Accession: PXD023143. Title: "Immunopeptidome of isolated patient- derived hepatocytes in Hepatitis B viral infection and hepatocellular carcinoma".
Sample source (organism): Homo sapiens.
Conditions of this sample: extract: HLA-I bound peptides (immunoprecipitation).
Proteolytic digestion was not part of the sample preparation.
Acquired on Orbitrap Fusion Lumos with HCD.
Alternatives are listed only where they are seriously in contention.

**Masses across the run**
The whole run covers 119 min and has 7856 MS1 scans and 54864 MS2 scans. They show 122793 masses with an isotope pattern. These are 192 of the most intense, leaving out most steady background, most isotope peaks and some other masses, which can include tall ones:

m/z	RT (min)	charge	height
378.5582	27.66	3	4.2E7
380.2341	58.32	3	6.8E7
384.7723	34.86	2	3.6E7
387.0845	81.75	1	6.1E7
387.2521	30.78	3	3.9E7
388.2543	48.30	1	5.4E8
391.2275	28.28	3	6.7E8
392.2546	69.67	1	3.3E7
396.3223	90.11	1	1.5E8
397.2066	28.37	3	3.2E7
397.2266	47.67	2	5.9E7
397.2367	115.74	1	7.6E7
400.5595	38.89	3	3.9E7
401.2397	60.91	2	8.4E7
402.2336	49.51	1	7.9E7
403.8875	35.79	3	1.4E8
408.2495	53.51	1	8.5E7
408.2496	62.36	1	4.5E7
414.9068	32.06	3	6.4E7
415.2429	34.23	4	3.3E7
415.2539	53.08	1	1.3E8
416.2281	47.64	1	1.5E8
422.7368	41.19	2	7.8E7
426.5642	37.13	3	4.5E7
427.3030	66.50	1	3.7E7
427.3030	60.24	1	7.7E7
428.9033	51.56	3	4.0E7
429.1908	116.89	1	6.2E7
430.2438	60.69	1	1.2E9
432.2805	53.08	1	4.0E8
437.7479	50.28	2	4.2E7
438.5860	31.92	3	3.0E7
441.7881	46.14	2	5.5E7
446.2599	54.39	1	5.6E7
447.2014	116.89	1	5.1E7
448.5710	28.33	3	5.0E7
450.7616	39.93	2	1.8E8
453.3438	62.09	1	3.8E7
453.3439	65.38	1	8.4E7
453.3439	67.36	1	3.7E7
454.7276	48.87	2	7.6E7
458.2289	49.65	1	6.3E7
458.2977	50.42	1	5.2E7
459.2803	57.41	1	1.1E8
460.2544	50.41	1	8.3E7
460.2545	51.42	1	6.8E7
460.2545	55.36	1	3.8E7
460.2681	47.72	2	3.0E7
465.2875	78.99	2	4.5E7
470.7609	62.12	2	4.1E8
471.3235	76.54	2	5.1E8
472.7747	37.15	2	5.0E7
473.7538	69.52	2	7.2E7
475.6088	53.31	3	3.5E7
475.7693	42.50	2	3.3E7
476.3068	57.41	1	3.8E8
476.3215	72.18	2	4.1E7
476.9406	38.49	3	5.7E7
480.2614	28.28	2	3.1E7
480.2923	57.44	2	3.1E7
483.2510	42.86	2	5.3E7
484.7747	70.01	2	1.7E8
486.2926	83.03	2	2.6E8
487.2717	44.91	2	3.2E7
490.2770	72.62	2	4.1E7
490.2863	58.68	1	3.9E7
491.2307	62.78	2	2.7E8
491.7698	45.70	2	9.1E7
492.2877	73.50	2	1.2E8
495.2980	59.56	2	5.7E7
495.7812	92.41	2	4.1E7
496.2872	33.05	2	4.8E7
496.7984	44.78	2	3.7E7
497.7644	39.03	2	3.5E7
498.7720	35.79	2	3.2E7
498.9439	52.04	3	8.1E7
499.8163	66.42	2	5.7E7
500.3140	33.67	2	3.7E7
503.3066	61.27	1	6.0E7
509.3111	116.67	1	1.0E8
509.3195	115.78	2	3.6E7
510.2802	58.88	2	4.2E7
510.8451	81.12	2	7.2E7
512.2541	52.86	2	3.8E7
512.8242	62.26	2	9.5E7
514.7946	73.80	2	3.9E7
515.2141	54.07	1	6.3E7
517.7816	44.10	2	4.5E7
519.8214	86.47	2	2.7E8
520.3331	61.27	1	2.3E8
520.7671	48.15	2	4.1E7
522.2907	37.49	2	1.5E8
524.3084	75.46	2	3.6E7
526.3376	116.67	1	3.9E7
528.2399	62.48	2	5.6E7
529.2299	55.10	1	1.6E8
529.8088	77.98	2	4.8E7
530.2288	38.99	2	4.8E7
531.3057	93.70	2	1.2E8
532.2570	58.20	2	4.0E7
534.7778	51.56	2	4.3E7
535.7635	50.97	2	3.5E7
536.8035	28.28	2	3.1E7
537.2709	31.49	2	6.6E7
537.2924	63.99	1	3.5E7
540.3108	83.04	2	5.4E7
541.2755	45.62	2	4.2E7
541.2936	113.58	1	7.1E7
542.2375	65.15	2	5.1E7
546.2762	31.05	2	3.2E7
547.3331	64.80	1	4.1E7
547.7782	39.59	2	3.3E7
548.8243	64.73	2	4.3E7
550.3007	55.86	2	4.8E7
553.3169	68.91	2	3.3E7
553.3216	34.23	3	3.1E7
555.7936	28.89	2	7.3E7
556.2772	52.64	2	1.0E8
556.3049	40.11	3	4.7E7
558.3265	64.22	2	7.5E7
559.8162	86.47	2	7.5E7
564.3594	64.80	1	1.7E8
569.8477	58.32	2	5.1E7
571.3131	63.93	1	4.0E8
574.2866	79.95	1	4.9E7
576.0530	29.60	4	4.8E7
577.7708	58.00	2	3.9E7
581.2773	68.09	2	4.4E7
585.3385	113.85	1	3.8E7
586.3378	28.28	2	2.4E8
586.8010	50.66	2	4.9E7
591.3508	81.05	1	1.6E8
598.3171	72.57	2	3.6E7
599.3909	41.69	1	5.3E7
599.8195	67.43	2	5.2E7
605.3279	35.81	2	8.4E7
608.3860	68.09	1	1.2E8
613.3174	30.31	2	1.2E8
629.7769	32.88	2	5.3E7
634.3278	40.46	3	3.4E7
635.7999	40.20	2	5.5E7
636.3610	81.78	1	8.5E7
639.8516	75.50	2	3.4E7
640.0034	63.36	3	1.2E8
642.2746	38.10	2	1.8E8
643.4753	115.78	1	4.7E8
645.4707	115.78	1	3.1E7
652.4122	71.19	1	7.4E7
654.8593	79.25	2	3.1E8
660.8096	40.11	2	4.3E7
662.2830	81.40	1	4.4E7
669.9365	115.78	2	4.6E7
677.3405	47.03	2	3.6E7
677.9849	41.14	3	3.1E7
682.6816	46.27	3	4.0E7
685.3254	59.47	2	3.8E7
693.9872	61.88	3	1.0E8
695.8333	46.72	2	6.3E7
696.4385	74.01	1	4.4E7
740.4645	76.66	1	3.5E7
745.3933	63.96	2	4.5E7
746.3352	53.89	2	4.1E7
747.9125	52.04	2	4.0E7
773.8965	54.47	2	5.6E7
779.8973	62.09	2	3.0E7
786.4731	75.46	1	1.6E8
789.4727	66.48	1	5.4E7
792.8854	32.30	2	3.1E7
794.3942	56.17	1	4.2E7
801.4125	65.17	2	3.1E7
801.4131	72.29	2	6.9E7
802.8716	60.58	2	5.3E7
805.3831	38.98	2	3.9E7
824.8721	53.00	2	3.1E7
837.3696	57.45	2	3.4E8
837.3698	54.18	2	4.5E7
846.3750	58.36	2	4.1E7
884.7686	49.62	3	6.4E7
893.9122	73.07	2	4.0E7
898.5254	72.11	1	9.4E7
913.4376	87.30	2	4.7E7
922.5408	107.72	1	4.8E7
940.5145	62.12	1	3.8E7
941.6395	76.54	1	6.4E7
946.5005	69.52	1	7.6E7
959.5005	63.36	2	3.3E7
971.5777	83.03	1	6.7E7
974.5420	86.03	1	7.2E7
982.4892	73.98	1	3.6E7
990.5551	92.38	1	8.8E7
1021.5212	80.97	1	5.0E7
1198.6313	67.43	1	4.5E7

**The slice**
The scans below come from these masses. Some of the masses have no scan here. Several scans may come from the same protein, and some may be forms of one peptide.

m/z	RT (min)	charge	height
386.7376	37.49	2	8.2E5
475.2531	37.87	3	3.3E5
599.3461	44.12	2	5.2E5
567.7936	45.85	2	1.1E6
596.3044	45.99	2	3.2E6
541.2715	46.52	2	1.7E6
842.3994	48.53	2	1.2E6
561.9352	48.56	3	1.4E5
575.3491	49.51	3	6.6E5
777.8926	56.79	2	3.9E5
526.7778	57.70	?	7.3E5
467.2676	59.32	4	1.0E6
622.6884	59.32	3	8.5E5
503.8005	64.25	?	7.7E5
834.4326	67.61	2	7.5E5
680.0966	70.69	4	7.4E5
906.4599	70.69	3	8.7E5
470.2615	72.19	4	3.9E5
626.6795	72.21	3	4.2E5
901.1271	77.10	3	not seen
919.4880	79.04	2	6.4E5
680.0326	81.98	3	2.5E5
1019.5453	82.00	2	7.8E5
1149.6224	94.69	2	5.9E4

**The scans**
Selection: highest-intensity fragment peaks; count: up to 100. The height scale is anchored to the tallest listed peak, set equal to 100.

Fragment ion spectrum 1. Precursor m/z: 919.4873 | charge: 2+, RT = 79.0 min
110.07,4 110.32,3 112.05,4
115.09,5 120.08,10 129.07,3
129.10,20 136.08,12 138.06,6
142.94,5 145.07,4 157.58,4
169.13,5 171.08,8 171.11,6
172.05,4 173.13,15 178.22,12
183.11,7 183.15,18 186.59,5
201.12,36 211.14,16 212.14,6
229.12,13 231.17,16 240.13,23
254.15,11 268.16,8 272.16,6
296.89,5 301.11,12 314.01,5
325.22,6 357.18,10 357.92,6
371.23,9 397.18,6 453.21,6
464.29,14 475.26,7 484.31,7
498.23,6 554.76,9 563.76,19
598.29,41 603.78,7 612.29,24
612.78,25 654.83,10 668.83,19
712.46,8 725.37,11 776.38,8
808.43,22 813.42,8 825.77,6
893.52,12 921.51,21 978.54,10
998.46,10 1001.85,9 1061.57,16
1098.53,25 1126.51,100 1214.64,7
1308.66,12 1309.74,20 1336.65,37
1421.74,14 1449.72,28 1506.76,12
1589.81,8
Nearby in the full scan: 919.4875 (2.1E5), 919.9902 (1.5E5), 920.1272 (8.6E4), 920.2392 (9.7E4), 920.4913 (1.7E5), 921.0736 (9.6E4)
Sequence: DLQGDPRESQPLLGTVI (confident, 99%)
Peak assignments:
171.11  LG internal
183.15  PL-CO internal
201.12  a2
211.14  PL internal
229.12  b2
231.17  y2
254.15  LGT-H2O internal
272.16  LGT internal
301.11  QGD internal
357.18  b3
371.23  y4-H2O
484.31  y5-H2O
498.23  DPRE internal
554.76  b10-H2O++
563.76  b10++
598.29  PRESQ internal
612.29  b11++
668.83  b12++
712.46  y7
725.37  b13++
998.46  b9
1098.53  a10
1126.51  b10
1308.66  a12
1309.74  y12
1336.65  b12
1421.74  a13
1449.72  b13
1506.76  b14
1589.81  b15-H2O

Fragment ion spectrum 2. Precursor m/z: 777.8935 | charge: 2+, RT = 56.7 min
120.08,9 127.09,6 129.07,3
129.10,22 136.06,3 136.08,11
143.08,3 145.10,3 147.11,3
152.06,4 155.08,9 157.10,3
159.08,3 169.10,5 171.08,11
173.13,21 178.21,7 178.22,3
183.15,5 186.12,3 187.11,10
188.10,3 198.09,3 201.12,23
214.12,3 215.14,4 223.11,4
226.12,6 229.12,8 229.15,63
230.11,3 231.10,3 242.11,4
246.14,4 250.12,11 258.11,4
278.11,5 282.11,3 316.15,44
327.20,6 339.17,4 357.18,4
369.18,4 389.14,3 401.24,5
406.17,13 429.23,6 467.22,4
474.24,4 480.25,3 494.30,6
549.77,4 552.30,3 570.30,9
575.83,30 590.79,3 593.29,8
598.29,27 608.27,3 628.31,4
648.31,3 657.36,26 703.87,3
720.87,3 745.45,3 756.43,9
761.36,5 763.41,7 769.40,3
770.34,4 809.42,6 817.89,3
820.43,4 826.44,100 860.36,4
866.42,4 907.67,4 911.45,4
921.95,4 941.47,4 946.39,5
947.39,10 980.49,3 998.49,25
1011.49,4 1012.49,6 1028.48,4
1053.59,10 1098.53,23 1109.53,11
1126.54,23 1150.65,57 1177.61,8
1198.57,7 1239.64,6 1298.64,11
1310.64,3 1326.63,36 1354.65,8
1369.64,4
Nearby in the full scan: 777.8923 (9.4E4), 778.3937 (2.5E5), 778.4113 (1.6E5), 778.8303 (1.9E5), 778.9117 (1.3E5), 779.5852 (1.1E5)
Sequence: SLDLQGDPRESQPL (confident, 99%)
Peak assignments:
173.13  a2
201.12  b2
226.12  QP internal
229.12  LD internal
229.15  y2
316.15  b3
357.18  DLQ internal
401.24  a4
429.23  b4
590.79  b11-H2O++
598.29  PRESQ internal
809.42  y7-NH3
826.44  y7
941.47  y8
980.49  y9-H2O
998.49  y9
1109.53  y10-NH3
1126.54  y10
1198.57  b11
1239.64  y11
1298.64  a12
1326.63  b12
1354.65  y12

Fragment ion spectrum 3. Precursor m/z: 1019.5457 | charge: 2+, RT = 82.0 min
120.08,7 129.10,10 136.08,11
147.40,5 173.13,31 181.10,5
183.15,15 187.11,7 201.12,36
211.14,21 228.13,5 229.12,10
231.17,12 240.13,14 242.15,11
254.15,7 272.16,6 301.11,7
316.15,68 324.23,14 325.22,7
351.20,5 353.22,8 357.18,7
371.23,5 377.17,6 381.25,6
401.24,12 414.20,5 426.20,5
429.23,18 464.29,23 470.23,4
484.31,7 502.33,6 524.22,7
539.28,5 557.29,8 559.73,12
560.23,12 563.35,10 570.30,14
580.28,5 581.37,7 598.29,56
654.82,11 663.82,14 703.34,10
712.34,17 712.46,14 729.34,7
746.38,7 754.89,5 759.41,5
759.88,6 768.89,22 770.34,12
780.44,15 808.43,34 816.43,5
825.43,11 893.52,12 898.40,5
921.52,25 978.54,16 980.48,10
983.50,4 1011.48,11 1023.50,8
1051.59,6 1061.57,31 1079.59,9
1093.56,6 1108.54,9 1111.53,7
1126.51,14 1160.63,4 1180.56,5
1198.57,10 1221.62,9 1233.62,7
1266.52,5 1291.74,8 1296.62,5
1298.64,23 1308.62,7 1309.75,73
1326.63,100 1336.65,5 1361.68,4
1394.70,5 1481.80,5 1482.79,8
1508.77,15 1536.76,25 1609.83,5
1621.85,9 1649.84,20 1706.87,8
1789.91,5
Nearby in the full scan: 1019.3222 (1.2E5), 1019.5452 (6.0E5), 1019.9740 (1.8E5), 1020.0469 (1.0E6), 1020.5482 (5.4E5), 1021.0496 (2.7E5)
Compared with scan 1, this peptide measures about 200.12 Da heavier. Shared peaks include scan 1's y2, y7 and y12. Moved by the same mass, divided by the ion's charge: scan 1's b2 to 429.23 (b4 here), b3 to 557.29 (b5 here), b9 to 1198.57 (b11 here), b10 to 1326.63 (b12 here), b10++ to 663.82 (b12++ here).
Sequence: SLDLQGDPRESQPLLGTVI (confident, 99%)
Peak assignments:
173.13  a2
183.15  PL-CO internal
201.12  b2
211.14  PL internal
229.12  LD internal
231.17  y2
242.15  LQ internal
254.15  LGT-H2O internal
272.16  LGT internal
301.11  QGD internal
316.15  b3
324.23  PLL internal
357.18  DLQ internal
371.23  y4-H2O
381.25  PLLG internal
401.24  a4
414.20  DLQG internal
429.23  b4
470.23  PRES internal
484.31  y5-H2O
502.33  y5
539.28  b5-H2O
557.29  b5
581.37  PLLGTV internal
598.29  PRESQ internal
654.82  b12-H2O++
663.82  b12++
703.34  b13-H2O++
712.34  b13++
712.46  y7
729.34  b7
759.88  b14-H2O++
768.89  b14++
816.43  b15-H2O++
825.43  b15++
1111.53  b10
1180.56  b11-H2O
1198.57  b11
1291.74  y12-H2O
1298.64  a12
1308.62  b12-H2O
1309.75  y12
1326.63  b12
1481.80  y14
1508.77  a14
1536.76  b14
1621.85  a15
1649.84  b15
1706.87  b16
1789.91  b17-H2O

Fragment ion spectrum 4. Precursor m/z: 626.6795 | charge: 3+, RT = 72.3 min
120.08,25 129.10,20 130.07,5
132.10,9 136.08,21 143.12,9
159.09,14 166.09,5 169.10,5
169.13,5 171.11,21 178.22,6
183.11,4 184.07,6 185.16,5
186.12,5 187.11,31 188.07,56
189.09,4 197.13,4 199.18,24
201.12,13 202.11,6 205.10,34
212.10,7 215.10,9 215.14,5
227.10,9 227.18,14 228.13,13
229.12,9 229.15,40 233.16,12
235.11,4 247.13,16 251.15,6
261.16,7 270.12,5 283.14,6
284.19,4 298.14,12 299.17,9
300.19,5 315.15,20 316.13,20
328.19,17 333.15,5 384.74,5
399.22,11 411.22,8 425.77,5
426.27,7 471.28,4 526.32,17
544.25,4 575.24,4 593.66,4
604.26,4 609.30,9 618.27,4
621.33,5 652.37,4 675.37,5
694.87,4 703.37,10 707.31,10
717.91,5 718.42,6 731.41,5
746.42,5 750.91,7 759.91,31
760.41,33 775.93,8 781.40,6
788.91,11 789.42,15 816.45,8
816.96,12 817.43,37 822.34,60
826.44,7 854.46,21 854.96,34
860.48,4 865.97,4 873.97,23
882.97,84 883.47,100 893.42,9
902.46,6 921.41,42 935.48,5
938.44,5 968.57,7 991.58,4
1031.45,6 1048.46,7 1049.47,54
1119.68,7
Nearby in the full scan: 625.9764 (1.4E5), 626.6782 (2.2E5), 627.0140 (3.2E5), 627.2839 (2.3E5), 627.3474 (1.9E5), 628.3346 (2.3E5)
Sequence: LGGTDDTVKKKDLFLDL (confident, 99%)
Peak assignments:
120.08  F immonium
132.10  y1
143.12  a2
171.11  b2
228.13  b3
229.12  y2-H2O
247.13  y2
717.91  y12++
718.42  y12++ 13C
750.91  b14-H2O++
759.91  b14++
760.41  b14++ 13C
816.45  b15++
816.96  b15++ 13C
854.46  y15++
854.96  y15++ 13C
873.97  b16++
882.97  y16++
883.47  y16++ 13C
991.58  y8
1119.68  y9

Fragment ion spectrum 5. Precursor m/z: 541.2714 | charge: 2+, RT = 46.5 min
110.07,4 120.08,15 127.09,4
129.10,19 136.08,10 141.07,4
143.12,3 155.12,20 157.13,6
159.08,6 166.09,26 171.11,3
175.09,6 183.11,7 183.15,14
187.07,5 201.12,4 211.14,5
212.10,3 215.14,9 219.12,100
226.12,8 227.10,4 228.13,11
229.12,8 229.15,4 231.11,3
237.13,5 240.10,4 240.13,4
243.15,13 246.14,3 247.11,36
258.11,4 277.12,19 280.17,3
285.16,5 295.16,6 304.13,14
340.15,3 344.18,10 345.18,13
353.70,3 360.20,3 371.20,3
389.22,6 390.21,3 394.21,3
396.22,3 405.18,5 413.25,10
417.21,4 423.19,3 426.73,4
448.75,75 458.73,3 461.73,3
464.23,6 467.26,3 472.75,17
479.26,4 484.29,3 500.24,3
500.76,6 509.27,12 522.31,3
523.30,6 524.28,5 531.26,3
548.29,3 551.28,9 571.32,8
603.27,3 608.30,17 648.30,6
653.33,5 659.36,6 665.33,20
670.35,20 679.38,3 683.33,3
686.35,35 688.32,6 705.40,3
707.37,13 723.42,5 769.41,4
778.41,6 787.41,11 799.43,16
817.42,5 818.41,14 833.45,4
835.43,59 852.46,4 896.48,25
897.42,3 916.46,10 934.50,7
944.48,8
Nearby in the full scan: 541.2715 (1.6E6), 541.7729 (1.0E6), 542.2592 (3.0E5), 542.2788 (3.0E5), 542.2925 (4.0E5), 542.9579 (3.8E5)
Sequence: M(ox)VGINKQEF (confident, 99%)
Peak assignments:
120.08  F immonium
166.09  y1
183.11  b2-CH4SO
219.12  a2
240.13  b3-CH4SO
247.11  b2
277.12  y2-H2O
285.16  GIN internal
304.13  b3
371.20  NKQ internal
389.22  a4
394.21  b7++
405.18  y3-H2O
413.25  GINK internal
417.21  b4
423.19  y3
458.73  b8++
467.26  b5-CH4SO
484.29  INKQ internal
500.24  NKQE internal
509.27  p-CH4SO++
531.26  b5
551.28  y4
648.30  y5-NH3
659.36  b6
665.33  y5
723.42  b7-CH4SO
778.41  y6
787.41  b7
817.42  y7-H2O
818.41  y7-NH3
835.43  y7
852.46  b8-CH4SO
916.46  b8
934.50  y8

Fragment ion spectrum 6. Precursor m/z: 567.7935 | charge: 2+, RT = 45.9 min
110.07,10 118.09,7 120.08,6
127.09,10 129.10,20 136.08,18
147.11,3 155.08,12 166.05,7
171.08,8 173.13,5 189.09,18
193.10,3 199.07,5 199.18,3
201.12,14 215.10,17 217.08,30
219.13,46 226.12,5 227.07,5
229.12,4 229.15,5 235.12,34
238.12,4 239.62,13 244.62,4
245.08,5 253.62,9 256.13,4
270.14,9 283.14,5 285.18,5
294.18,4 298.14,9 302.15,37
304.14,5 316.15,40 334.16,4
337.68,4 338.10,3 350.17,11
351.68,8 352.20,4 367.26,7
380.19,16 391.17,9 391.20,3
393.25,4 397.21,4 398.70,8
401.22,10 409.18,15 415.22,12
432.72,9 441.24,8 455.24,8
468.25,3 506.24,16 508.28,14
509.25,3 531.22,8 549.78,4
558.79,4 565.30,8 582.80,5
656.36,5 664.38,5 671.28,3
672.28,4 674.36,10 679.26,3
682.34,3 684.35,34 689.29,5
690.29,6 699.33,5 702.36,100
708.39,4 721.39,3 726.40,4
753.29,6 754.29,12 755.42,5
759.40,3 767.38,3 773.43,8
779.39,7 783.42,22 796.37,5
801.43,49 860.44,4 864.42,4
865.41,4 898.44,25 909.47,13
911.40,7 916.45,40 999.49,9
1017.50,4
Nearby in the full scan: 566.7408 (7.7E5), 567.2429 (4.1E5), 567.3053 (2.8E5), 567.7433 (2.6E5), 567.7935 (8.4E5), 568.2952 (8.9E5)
Sequence: HPSSPPVVDTV (confident, 99%)
Peak assignments:
110.07  H immonium
118.09  y1
189.09  DT-CO internal
199.07  DT-H2O internal
201.12  y2-H2O
215.10  VD internal
217.08  DT internal
219.13  y2
235.12  b2
244.62  b5-H2O++
253.62  b5++
294.18  PPV internal
302.15  b6++
304.14  b3-H2O
316.15  y3-H2O
334.16  y3
351.68  b7++
391.17  b4-H2O
393.25  PPVV internal
401.22  b8++
409.18  b4
415.22  y4-H2O
506.24  b5
508.28  PPVVD internal
509.25  b10++
558.79  p-H2O++
565.30  PSSPPV internal
674.36  a7
684.35  b7-H2O
702.36  b7
708.39  y7-H2O
726.40  y7
773.43  a8
783.42  b8-H2O
801.43  b8
898.44  b9-H2O
916.45  b9
999.49  b10-H2O
1017.50  b10

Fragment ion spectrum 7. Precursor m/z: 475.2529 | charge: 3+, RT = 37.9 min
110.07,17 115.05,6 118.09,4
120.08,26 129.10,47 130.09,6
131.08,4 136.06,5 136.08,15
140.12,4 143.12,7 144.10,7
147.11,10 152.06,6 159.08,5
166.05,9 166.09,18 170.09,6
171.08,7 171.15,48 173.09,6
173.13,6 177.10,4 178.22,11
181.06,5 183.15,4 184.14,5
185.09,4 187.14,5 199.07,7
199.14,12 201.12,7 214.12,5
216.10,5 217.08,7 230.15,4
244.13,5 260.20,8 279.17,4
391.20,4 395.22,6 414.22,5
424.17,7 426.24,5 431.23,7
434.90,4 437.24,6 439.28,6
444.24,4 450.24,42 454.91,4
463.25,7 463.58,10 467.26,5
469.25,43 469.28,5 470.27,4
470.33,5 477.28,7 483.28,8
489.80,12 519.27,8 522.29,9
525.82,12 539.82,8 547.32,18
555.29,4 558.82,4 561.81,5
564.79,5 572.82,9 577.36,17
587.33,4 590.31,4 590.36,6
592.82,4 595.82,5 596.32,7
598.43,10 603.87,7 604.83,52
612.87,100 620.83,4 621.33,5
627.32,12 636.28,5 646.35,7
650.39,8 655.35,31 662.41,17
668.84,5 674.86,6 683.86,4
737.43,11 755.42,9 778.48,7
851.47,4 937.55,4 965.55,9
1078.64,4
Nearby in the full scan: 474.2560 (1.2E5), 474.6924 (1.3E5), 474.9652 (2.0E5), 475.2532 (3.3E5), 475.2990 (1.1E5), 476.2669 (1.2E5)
Sequence: GGTDDTVKKKDLF (confident, 99%)
Peak assignments:
115.05  b2
120.08  F immonium
166.09  y1
216.10  b3
279.17  y2
437.24  y11+++
439.28  y7++
469.25  p-H2O+++
489.80  y8++
522.29  y4
547.32  y9++
595.82  y10-H2O++
596.32  y10-H2O++ 13C
604.83  y10++
620.83  b12-H2O++
621.33  b12-H2O++ 13C
646.35  y11-H2O++
650.39  y5
655.35  y11++
674.86  y12-H2O++
683.86  y12++
778.48  y6

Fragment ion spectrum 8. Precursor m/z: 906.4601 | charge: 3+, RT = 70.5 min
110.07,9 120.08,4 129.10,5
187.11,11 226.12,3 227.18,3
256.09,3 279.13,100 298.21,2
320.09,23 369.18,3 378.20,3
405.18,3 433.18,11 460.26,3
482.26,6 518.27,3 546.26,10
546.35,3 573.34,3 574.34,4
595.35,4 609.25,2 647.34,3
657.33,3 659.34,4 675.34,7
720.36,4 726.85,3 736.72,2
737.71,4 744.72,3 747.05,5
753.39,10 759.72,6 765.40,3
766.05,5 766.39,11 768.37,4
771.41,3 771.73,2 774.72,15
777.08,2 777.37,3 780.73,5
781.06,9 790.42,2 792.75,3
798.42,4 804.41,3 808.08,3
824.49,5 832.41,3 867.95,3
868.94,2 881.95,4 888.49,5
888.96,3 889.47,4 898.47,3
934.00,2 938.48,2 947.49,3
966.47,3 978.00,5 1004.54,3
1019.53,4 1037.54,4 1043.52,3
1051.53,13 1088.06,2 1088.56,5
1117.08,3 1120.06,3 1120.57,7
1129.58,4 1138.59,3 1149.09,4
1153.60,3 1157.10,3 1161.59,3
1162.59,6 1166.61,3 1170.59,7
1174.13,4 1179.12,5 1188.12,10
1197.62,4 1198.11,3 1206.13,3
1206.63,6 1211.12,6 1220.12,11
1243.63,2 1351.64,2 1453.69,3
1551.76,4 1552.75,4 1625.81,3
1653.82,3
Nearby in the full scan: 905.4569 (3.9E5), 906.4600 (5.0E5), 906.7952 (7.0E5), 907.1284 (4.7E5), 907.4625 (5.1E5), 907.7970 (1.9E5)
Sequence: DGM(ox)LLLKTPEELQAERNFHTVPY (confident, 99%)
Peak assignments:
110.07  H immonium
120.08  F immonium
227.18  LL internal
256.09  b3-CH4SO
279.13  y2
320.09  b3
369.18  b4-CH4SO
378.20  y3
405.18  a4
433.18  b4
482.26  b5-CH4SO
518.27  a5
546.26  b5
595.35  b6-CH4SO
659.34  b6
824.49  b8-CH4SO
888.49  b8
978.00  b17++
1051.53  b18++
1120.06  b19++
1120.57  b19++ 13C
1161.59  b20-H2O++
1170.59  b20++
1211.12  b21-H2O++
1220.12  b21++
1243.63  b11

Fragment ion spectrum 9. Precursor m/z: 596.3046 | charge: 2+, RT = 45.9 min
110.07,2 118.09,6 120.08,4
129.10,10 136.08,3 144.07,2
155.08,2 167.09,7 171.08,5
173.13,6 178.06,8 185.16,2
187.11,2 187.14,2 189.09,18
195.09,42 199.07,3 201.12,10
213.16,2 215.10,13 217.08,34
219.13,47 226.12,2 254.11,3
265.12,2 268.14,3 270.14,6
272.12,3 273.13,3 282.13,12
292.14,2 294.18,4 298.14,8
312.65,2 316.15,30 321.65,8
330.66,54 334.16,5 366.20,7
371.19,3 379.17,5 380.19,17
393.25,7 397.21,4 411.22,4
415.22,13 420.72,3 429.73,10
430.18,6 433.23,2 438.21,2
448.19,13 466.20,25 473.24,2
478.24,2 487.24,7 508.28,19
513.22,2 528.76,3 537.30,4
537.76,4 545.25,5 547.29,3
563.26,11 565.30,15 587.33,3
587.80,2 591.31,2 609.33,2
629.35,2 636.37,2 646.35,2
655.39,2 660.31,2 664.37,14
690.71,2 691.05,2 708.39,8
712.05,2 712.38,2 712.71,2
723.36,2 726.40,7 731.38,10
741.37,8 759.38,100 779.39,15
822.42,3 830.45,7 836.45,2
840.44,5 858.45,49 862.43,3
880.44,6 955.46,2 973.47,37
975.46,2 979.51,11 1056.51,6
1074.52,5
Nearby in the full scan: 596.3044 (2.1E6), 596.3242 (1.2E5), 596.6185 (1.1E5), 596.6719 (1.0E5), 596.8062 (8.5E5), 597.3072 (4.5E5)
Compared with scan 6, the neutral mass is about 57.02 Da heavier. Shared peaks include scan 6's y1, y2, y3 and y7. Shifted by that mass, divided by the ion's charge: that scan's b2 to 292.14 (b3 here), b4 to 466.20 (b5 here), b5 to 563.26 (b6 here), b5++ to 282.13 (b6++ here), b6++ to 330.66 (b7++ here).
Sequence: GHPSSPPVVDTV (confident, 99%)
Peak assignments:
110.07  H immonium
118.09  y1
167.09  a2
187.11  VD-CO internal
189.09  DT-CO internal
195.09  b2
199.07  DT-H2O internal
201.12  y2-H2O
215.10  VD internal
217.08  DT internal
219.13  y2
254.11  PSS-H2O internal
272.12  PSS internal
273.13  b6-H2O++
282.13  b6++
292.14  b3
294.18  PPV internal
316.15  y3-H2O
321.65  b7-H2O++
330.66  b7++
334.16  y3
371.19  b8-H2O++
379.17  b4
380.19  b8++
393.25  PPVV internal
411.22  PVVD internal
415.22  y4-H2O
420.72  b9-H2O++
429.73  b9++
433.23  y4
438.21  a5
448.19  b5-H2O
466.20  b5
478.24  b10-H2O++
487.24  b10++
508.28  PPVVD internal
528.76  b11-H2O++
537.76  b11++
545.25  b6-H2O
563.26  b6
565.30  PSSPPV internal
609.33  PPVVDT internal
629.35  y6
660.31  b7
708.39  y7-H2O
726.40  y7
731.38  a8
741.37  b8-H2O
759.38  b8
830.45  a9
840.44  b9-H2O
858.45  b9
955.46  b10-H2O
973.47  b10
979.51  y10-H2O
1056.51  b11-H2O
1074.52  b11

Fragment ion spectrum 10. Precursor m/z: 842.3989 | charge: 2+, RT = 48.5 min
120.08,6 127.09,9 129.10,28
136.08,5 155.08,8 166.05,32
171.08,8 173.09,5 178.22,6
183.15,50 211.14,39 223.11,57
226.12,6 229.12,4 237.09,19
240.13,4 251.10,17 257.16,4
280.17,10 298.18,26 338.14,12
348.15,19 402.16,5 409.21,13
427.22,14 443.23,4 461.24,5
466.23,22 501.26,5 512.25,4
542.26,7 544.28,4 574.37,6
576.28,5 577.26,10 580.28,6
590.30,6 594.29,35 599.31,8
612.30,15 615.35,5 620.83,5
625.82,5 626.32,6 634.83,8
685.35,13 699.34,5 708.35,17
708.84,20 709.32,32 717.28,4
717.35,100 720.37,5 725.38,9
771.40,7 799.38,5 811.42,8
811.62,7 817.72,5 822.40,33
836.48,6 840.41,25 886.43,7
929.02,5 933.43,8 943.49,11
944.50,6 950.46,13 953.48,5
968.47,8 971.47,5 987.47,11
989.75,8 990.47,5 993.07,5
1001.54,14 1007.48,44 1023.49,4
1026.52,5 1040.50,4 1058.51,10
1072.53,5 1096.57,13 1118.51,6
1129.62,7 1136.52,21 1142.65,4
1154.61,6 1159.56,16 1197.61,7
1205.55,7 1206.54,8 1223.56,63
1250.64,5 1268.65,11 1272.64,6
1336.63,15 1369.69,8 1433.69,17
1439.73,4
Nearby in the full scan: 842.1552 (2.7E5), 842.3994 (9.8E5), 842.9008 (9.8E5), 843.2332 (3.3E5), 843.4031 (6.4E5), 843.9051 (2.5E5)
Sequence: SYPLSEGQLDQKTAM(ox) (confident, 99%)
Peak assignments:
136.08  Y immonium
166.05  y1
173.09  y2-CH4SO
183.15  PL-CO internal
211.14  PL internal
223.11  a2
229.12  LD internal
237.09  y2
251.10  b2
257.16  QK internal
280.17  PLS-H2O internal
298.18  PLS internal
338.14  y3
348.15  b3
402.16  SEGQ internal
427.22  PLSE internal
443.23  b4-H2O
461.24  b4
466.23  y4
576.28  y5-H2O
577.26  y5-NH3
594.29  y5
612.30  PLSEGQ internal
685.35  y13-CH4SO++
708.35  y13-H2O++
708.84  y13-NH3++
709.32  y6
717.35  y13++
822.40  y7
933.43  y8-NH3
943.49  y9-CH4SO
950.46  y8
1007.48  y9
1072.53  y10-CH4SO
1118.51  y10-H2O
1136.52  y10
1159.56  y11-CH4SO
1205.55  y11-H2O
1206.54  y11-NH3
1223.56  y11
1272.64  y12-CH4SO
1336.63  y12
1369.69  y13-CH4SO
1433.69  y13

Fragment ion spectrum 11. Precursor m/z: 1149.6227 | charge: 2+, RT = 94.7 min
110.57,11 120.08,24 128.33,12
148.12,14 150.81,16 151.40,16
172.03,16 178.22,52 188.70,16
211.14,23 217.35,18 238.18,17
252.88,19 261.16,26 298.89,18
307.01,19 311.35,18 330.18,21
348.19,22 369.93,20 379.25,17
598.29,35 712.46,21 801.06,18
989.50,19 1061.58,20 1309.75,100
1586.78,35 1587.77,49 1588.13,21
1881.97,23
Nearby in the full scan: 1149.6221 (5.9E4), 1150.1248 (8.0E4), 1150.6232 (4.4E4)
Relative to scan 3, this peptide measures about 260.15 Da heavier. Recurring here: scan 3's y7 and y12. Shifted by that mass: scan 3's b7 to 989.50 (b9 here), b12 to 1586.78 (b14 here).
Sequence: FLSLDLQGDPRESQPLLGTVI (possible, 60%)
Peak assignments:
120.08  F immonium
261.16  b2
330.18  b3-H2O
348.19  b3
598.29  PRESQ internal
712.46  y7
989.50  b9
1309.75  y12
1586.78  b14

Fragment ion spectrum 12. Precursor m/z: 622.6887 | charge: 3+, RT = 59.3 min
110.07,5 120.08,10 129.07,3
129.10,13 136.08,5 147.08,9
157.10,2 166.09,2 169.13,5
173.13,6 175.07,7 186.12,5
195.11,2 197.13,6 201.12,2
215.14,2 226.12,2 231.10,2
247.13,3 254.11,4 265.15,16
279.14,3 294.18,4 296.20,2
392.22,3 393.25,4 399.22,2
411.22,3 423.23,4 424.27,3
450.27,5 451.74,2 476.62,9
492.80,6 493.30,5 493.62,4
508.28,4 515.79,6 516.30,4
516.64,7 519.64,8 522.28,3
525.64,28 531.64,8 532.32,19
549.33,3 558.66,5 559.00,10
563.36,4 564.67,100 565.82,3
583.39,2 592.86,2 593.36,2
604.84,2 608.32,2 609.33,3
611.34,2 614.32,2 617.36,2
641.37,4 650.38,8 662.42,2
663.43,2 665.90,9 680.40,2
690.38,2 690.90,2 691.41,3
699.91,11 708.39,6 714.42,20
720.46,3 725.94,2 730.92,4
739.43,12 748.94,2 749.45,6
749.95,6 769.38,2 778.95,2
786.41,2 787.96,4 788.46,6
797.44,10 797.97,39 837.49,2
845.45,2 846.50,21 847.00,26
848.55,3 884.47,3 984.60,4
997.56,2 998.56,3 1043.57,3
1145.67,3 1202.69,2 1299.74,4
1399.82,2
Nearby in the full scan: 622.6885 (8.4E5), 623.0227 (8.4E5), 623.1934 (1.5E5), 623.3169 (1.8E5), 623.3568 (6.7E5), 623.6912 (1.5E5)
Sequence: SSPPVVDTVHGKVLGKFV (confident, 99%)
Peak assignments:
110.07  H immonium
120.08  F immonium
147.08  a2
175.07  b2
197.13  y3++
254.11  b3-H2O
265.15  y2
294.18  PPV internal
296.20  PVV internal
393.25  y3
411.22  PVVD internal
424.27  y8++
450.27  y4
492.80  y9++
508.28  PPVVD internal
532.32  y15+++
563.36  y5
564.67  y16+++
592.86  y11++
593.36  y11++ 13C
609.33  PPVVDT internal
611.34  PVVDTV internal
641.37  y12-H2O++
650.38  y12++
662.42  y6
690.90  y13-H2O++
691.41  y13-H2O++ 13C
699.91  y13++
749.45  y14++
749.95  y14++ 13C
797.97  y15++
837.49  y16-H2O++
846.50  y16++
847.00  y16++ 13C
984.60  y9
1299.74  y12

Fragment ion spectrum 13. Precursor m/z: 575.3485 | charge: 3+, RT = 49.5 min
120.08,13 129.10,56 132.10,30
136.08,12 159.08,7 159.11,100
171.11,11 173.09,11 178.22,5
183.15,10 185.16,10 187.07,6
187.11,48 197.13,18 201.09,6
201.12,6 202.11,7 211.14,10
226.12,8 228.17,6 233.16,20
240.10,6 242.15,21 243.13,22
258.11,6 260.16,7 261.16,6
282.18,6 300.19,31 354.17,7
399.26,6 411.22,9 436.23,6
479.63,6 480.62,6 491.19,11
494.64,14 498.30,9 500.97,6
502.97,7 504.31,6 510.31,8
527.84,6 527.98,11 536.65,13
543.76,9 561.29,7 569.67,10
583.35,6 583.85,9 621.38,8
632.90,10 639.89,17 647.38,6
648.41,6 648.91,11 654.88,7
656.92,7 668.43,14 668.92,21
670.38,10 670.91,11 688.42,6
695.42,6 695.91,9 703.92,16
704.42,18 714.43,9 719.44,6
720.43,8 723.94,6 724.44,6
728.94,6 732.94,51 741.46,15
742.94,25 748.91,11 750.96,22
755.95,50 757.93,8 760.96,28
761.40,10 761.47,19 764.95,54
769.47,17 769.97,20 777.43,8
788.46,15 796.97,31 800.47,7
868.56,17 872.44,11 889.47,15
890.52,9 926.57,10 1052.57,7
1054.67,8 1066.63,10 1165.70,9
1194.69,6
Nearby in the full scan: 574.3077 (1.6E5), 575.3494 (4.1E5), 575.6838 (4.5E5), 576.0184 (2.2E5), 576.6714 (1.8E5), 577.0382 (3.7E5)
Sequence: SVLVKKGDVKPLAEQI (confident, 99%)
Peak assignments:
132.10  y1
159.11  a2
187.11  b2
242.15  y2-H2O
243.13  y2-NH3
260.16  y2
282.18  b3-H2O
300.19  b3
399.26  b4
411.22  PLAE internal
527.84  b10++
569.67  p-NH3+++
632.90  b12++
654.88  y12-NH3++
668.43  b13++
668.92  b13++ 13C
670.38  y6
703.92  y13-H2O++
704.42  y13-NH3++
723.94  b14-H2O++
724.44  b14-H2O++ 13C
732.94  b14++
760.96  y14-NH3++
769.47  y14++
769.97  y14++ 13C
788.46  b15-NH3++
796.97  b15++
926.57  b9
1052.57  y10-NH3
1054.67  b10

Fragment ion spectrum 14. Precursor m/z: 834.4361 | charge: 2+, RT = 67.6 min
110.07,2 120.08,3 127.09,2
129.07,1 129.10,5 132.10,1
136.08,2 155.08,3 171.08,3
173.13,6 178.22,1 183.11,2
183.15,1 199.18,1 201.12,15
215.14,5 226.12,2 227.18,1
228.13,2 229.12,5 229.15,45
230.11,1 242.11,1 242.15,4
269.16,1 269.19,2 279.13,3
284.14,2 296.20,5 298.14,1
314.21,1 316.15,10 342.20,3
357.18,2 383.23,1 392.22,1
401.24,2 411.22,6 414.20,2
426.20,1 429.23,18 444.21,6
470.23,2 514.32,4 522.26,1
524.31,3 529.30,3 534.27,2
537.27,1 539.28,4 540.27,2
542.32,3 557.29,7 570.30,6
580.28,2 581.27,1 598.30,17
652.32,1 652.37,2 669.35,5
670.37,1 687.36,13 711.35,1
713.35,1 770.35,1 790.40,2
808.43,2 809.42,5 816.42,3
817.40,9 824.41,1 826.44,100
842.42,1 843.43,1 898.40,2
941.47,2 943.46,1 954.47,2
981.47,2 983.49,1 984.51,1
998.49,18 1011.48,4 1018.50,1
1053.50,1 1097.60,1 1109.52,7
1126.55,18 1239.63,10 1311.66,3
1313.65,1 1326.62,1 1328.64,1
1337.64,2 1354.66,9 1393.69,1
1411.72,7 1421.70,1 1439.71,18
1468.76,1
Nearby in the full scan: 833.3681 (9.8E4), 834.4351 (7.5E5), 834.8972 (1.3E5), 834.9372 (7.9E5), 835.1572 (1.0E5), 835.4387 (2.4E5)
Compared with scan 2, the neutral mass is about 113.09 Da heavier. Recurring here: that scan's y2, y7, y8, y9, y10, y11 and y12. Shifted by that mass: scan 2's b2 to 314.21 (b3 here), b3 to 429.23 (b4 here), b4 to 542.32 (b5 here), b11 to 1311.66 (b12 here), b12 to 1439.71 (b13 here).
Sequence: LSLDLQGDPRESQPL (confident, 99%)
Peak assignments:
132.10  y1
173.13  a2
183.11  b2-H2O
201.12  b2
226.12  QP internal
229.12  LD internal
229.15  y2
242.15  LQ internal
296.20  b3-H2O
298.14  SLD-H2O internal
314.21  b3
316.15  SLD internal
342.20  LDL internal
357.18  DLQ internal
401.24  a4
411.22  b4-H2O
414.20  DLQG internal
429.23  b4
470.23  PRES internal
514.32  a5
524.31  b5-H2O
542.32  b5
598.30  PRESQ internal
652.37  b6-H2O
670.37  b6
711.35  b13-H2O++
808.43  y7-H2O
809.42  y7-NH3
824.41  b8-H2O
826.44  y7
842.42  b8
941.47  y8
981.47  y9-NH3
998.49  y9
1109.52  y10-NH3
1126.55  y10
1239.63  y11
1311.66  b12
1337.64  y12-NH3
1354.66  y12
1411.72  a13
1421.70  b13-H2O
1439.71  b13

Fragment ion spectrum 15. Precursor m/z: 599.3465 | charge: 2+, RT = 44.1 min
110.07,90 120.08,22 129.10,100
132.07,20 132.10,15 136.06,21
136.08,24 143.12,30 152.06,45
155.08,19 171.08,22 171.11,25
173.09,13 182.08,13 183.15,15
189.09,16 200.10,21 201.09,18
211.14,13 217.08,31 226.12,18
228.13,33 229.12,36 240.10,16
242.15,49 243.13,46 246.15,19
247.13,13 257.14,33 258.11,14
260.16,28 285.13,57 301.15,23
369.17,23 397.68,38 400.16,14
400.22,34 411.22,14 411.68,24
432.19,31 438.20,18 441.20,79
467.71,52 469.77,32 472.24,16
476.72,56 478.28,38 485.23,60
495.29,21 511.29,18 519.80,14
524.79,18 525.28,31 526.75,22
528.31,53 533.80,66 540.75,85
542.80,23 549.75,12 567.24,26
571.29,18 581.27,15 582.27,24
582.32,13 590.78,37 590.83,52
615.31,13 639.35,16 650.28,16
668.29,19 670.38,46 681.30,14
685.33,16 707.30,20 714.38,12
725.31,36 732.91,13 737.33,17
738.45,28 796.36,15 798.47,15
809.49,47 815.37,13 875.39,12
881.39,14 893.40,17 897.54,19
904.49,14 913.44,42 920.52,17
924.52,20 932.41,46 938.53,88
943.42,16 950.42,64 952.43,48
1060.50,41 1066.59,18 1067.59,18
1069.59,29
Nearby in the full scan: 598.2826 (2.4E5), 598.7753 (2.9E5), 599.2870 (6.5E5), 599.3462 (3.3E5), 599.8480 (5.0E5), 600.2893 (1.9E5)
Against scan 13, this peptide measures about 526.35 Da lighter. Shared peaks include scan 13's y1, y2 and y6. Shifted by that mass, divided by the ion's charge: that scan's b9 to 400.22 (b4 here), b10 to 528.31 (b5 here), b14++ to 469.77 (b9++ here), b15++ to 533.80 (b10++ here).
Sequence: KGDVKPLAEQI (confident, 99%)
Peak assignments:
132.10  y1
242.15  y2-H2O
243.13  y2-NH3
260.16  y2
301.15  b3
400.22  b4
411.22  PLAE internal
469.77  b9++
511.29  b5-NH3
524.79  b10-H2O++
525.28  b10-NH3++
528.31  b5
533.80  b10++
590.83  p-NH3++
670.38  y6
738.45  b7
798.47  y7
809.49  b8
897.54  y8
920.52  b9-H2O
938.53  b9
1066.59  b10
1067.59  b10 13C
1069.59  y10

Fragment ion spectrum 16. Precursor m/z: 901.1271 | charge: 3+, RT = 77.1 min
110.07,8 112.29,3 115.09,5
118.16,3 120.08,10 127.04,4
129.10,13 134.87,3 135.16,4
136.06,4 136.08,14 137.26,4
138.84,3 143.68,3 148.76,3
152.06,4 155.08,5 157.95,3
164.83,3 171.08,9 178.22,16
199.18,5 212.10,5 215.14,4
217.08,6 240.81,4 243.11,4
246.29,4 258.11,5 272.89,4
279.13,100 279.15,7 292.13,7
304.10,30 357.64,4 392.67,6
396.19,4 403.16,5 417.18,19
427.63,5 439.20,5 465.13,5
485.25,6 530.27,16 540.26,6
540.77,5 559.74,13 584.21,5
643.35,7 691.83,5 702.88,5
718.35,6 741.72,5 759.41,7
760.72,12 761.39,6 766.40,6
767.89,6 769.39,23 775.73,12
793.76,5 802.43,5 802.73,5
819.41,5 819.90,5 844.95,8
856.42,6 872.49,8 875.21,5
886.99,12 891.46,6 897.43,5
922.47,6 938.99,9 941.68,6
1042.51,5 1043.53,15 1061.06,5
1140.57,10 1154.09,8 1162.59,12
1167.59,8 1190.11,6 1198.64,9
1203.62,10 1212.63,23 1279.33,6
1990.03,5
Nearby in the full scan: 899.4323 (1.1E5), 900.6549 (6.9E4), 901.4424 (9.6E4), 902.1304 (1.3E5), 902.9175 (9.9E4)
Relative to scan 8, the neutral mass is about 16.00 Da lighter. Recurring here: that scan's y2. Shifted by that mass: scan 8's b3 to 304.10, b4 to 417.18, b5 to 530.27, b6 to 643.35, b8 to 872.49.
Sequence: DGMLLLKTPEELQAERNFHTVPY (probable, 90%)
Peak assignments:
110.07  H immonium
120.08  F immonium
136.08  Y immonium
279.13  y2
304.10  b3
417.18  b4
485.25  QAER internal
530.27  b5
643.35  b6
872.49  b8
1043.53  b18++
1154.09  b20-NH3++
1162.59  b20++

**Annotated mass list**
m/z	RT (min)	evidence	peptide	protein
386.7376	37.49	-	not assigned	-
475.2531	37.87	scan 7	GGTDDTVKKKDLF	CES1
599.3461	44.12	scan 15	KGDVKPLAEQI	CES1
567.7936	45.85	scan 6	HPSSPPVVDTV	CES1
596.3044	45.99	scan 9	GHPSSPPVVDTV	CES1
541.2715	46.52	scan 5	M(ox)VGINKQEF	CES1
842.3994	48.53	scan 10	SYPLSEGQLDQKTAM(ox)	CES1
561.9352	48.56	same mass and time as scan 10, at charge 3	SYPLSEGQLDQKTAM(ox)	CES1
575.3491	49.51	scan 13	SVLVKKGDVKPLAEQI	CES1
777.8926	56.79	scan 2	SLDLQGDPRESQPL	CES1
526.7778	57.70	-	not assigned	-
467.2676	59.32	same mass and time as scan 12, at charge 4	SSPPVVDTVHGKVLGKFV	CES1
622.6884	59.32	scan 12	SSPPVVDTVHGKVLGKFV	CES1
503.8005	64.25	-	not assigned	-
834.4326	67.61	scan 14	LSLDLQGDPRESQPL	CES1
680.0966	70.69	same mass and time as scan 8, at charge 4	DGM(ox)LLLKTPEELQAERNFHTVPY	CES1
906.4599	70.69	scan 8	DGM(ox)LLLKTPEELQAERNFHTVPY	CES1
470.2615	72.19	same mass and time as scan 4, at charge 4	LGGTDDTVKKKDLFLDL	CES1
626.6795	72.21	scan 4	LGGTDDTVKKKDLFLDL	CES1
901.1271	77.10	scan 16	DGMLLLKTPEELQAERNFHTVPY	CES1
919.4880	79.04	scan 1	DLQGDPRESQPLLGTVI	CES1
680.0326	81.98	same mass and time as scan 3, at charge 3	SLDLQGDPRESQPLLGTVI	CES1
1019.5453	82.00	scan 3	SLDLQGDPRESQPLLGTVI	CES1
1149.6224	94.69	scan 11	FLSLDLQGDPRESQPLLGTVI (uncertain)	CES1, if the peptide is right

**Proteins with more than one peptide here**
- Scans 1, 2, 3, 4, 5, 6, 7, 8, 9, 10, 12, 13, 14, 15 and 16: 14 peptides of Liver carboxylesterase 1 (CES1, P23141). These scans cover residues 18-38, 253-268, 304-355, 365-379 and 404-420 of its 567 residues. Scan 11 may belong here too.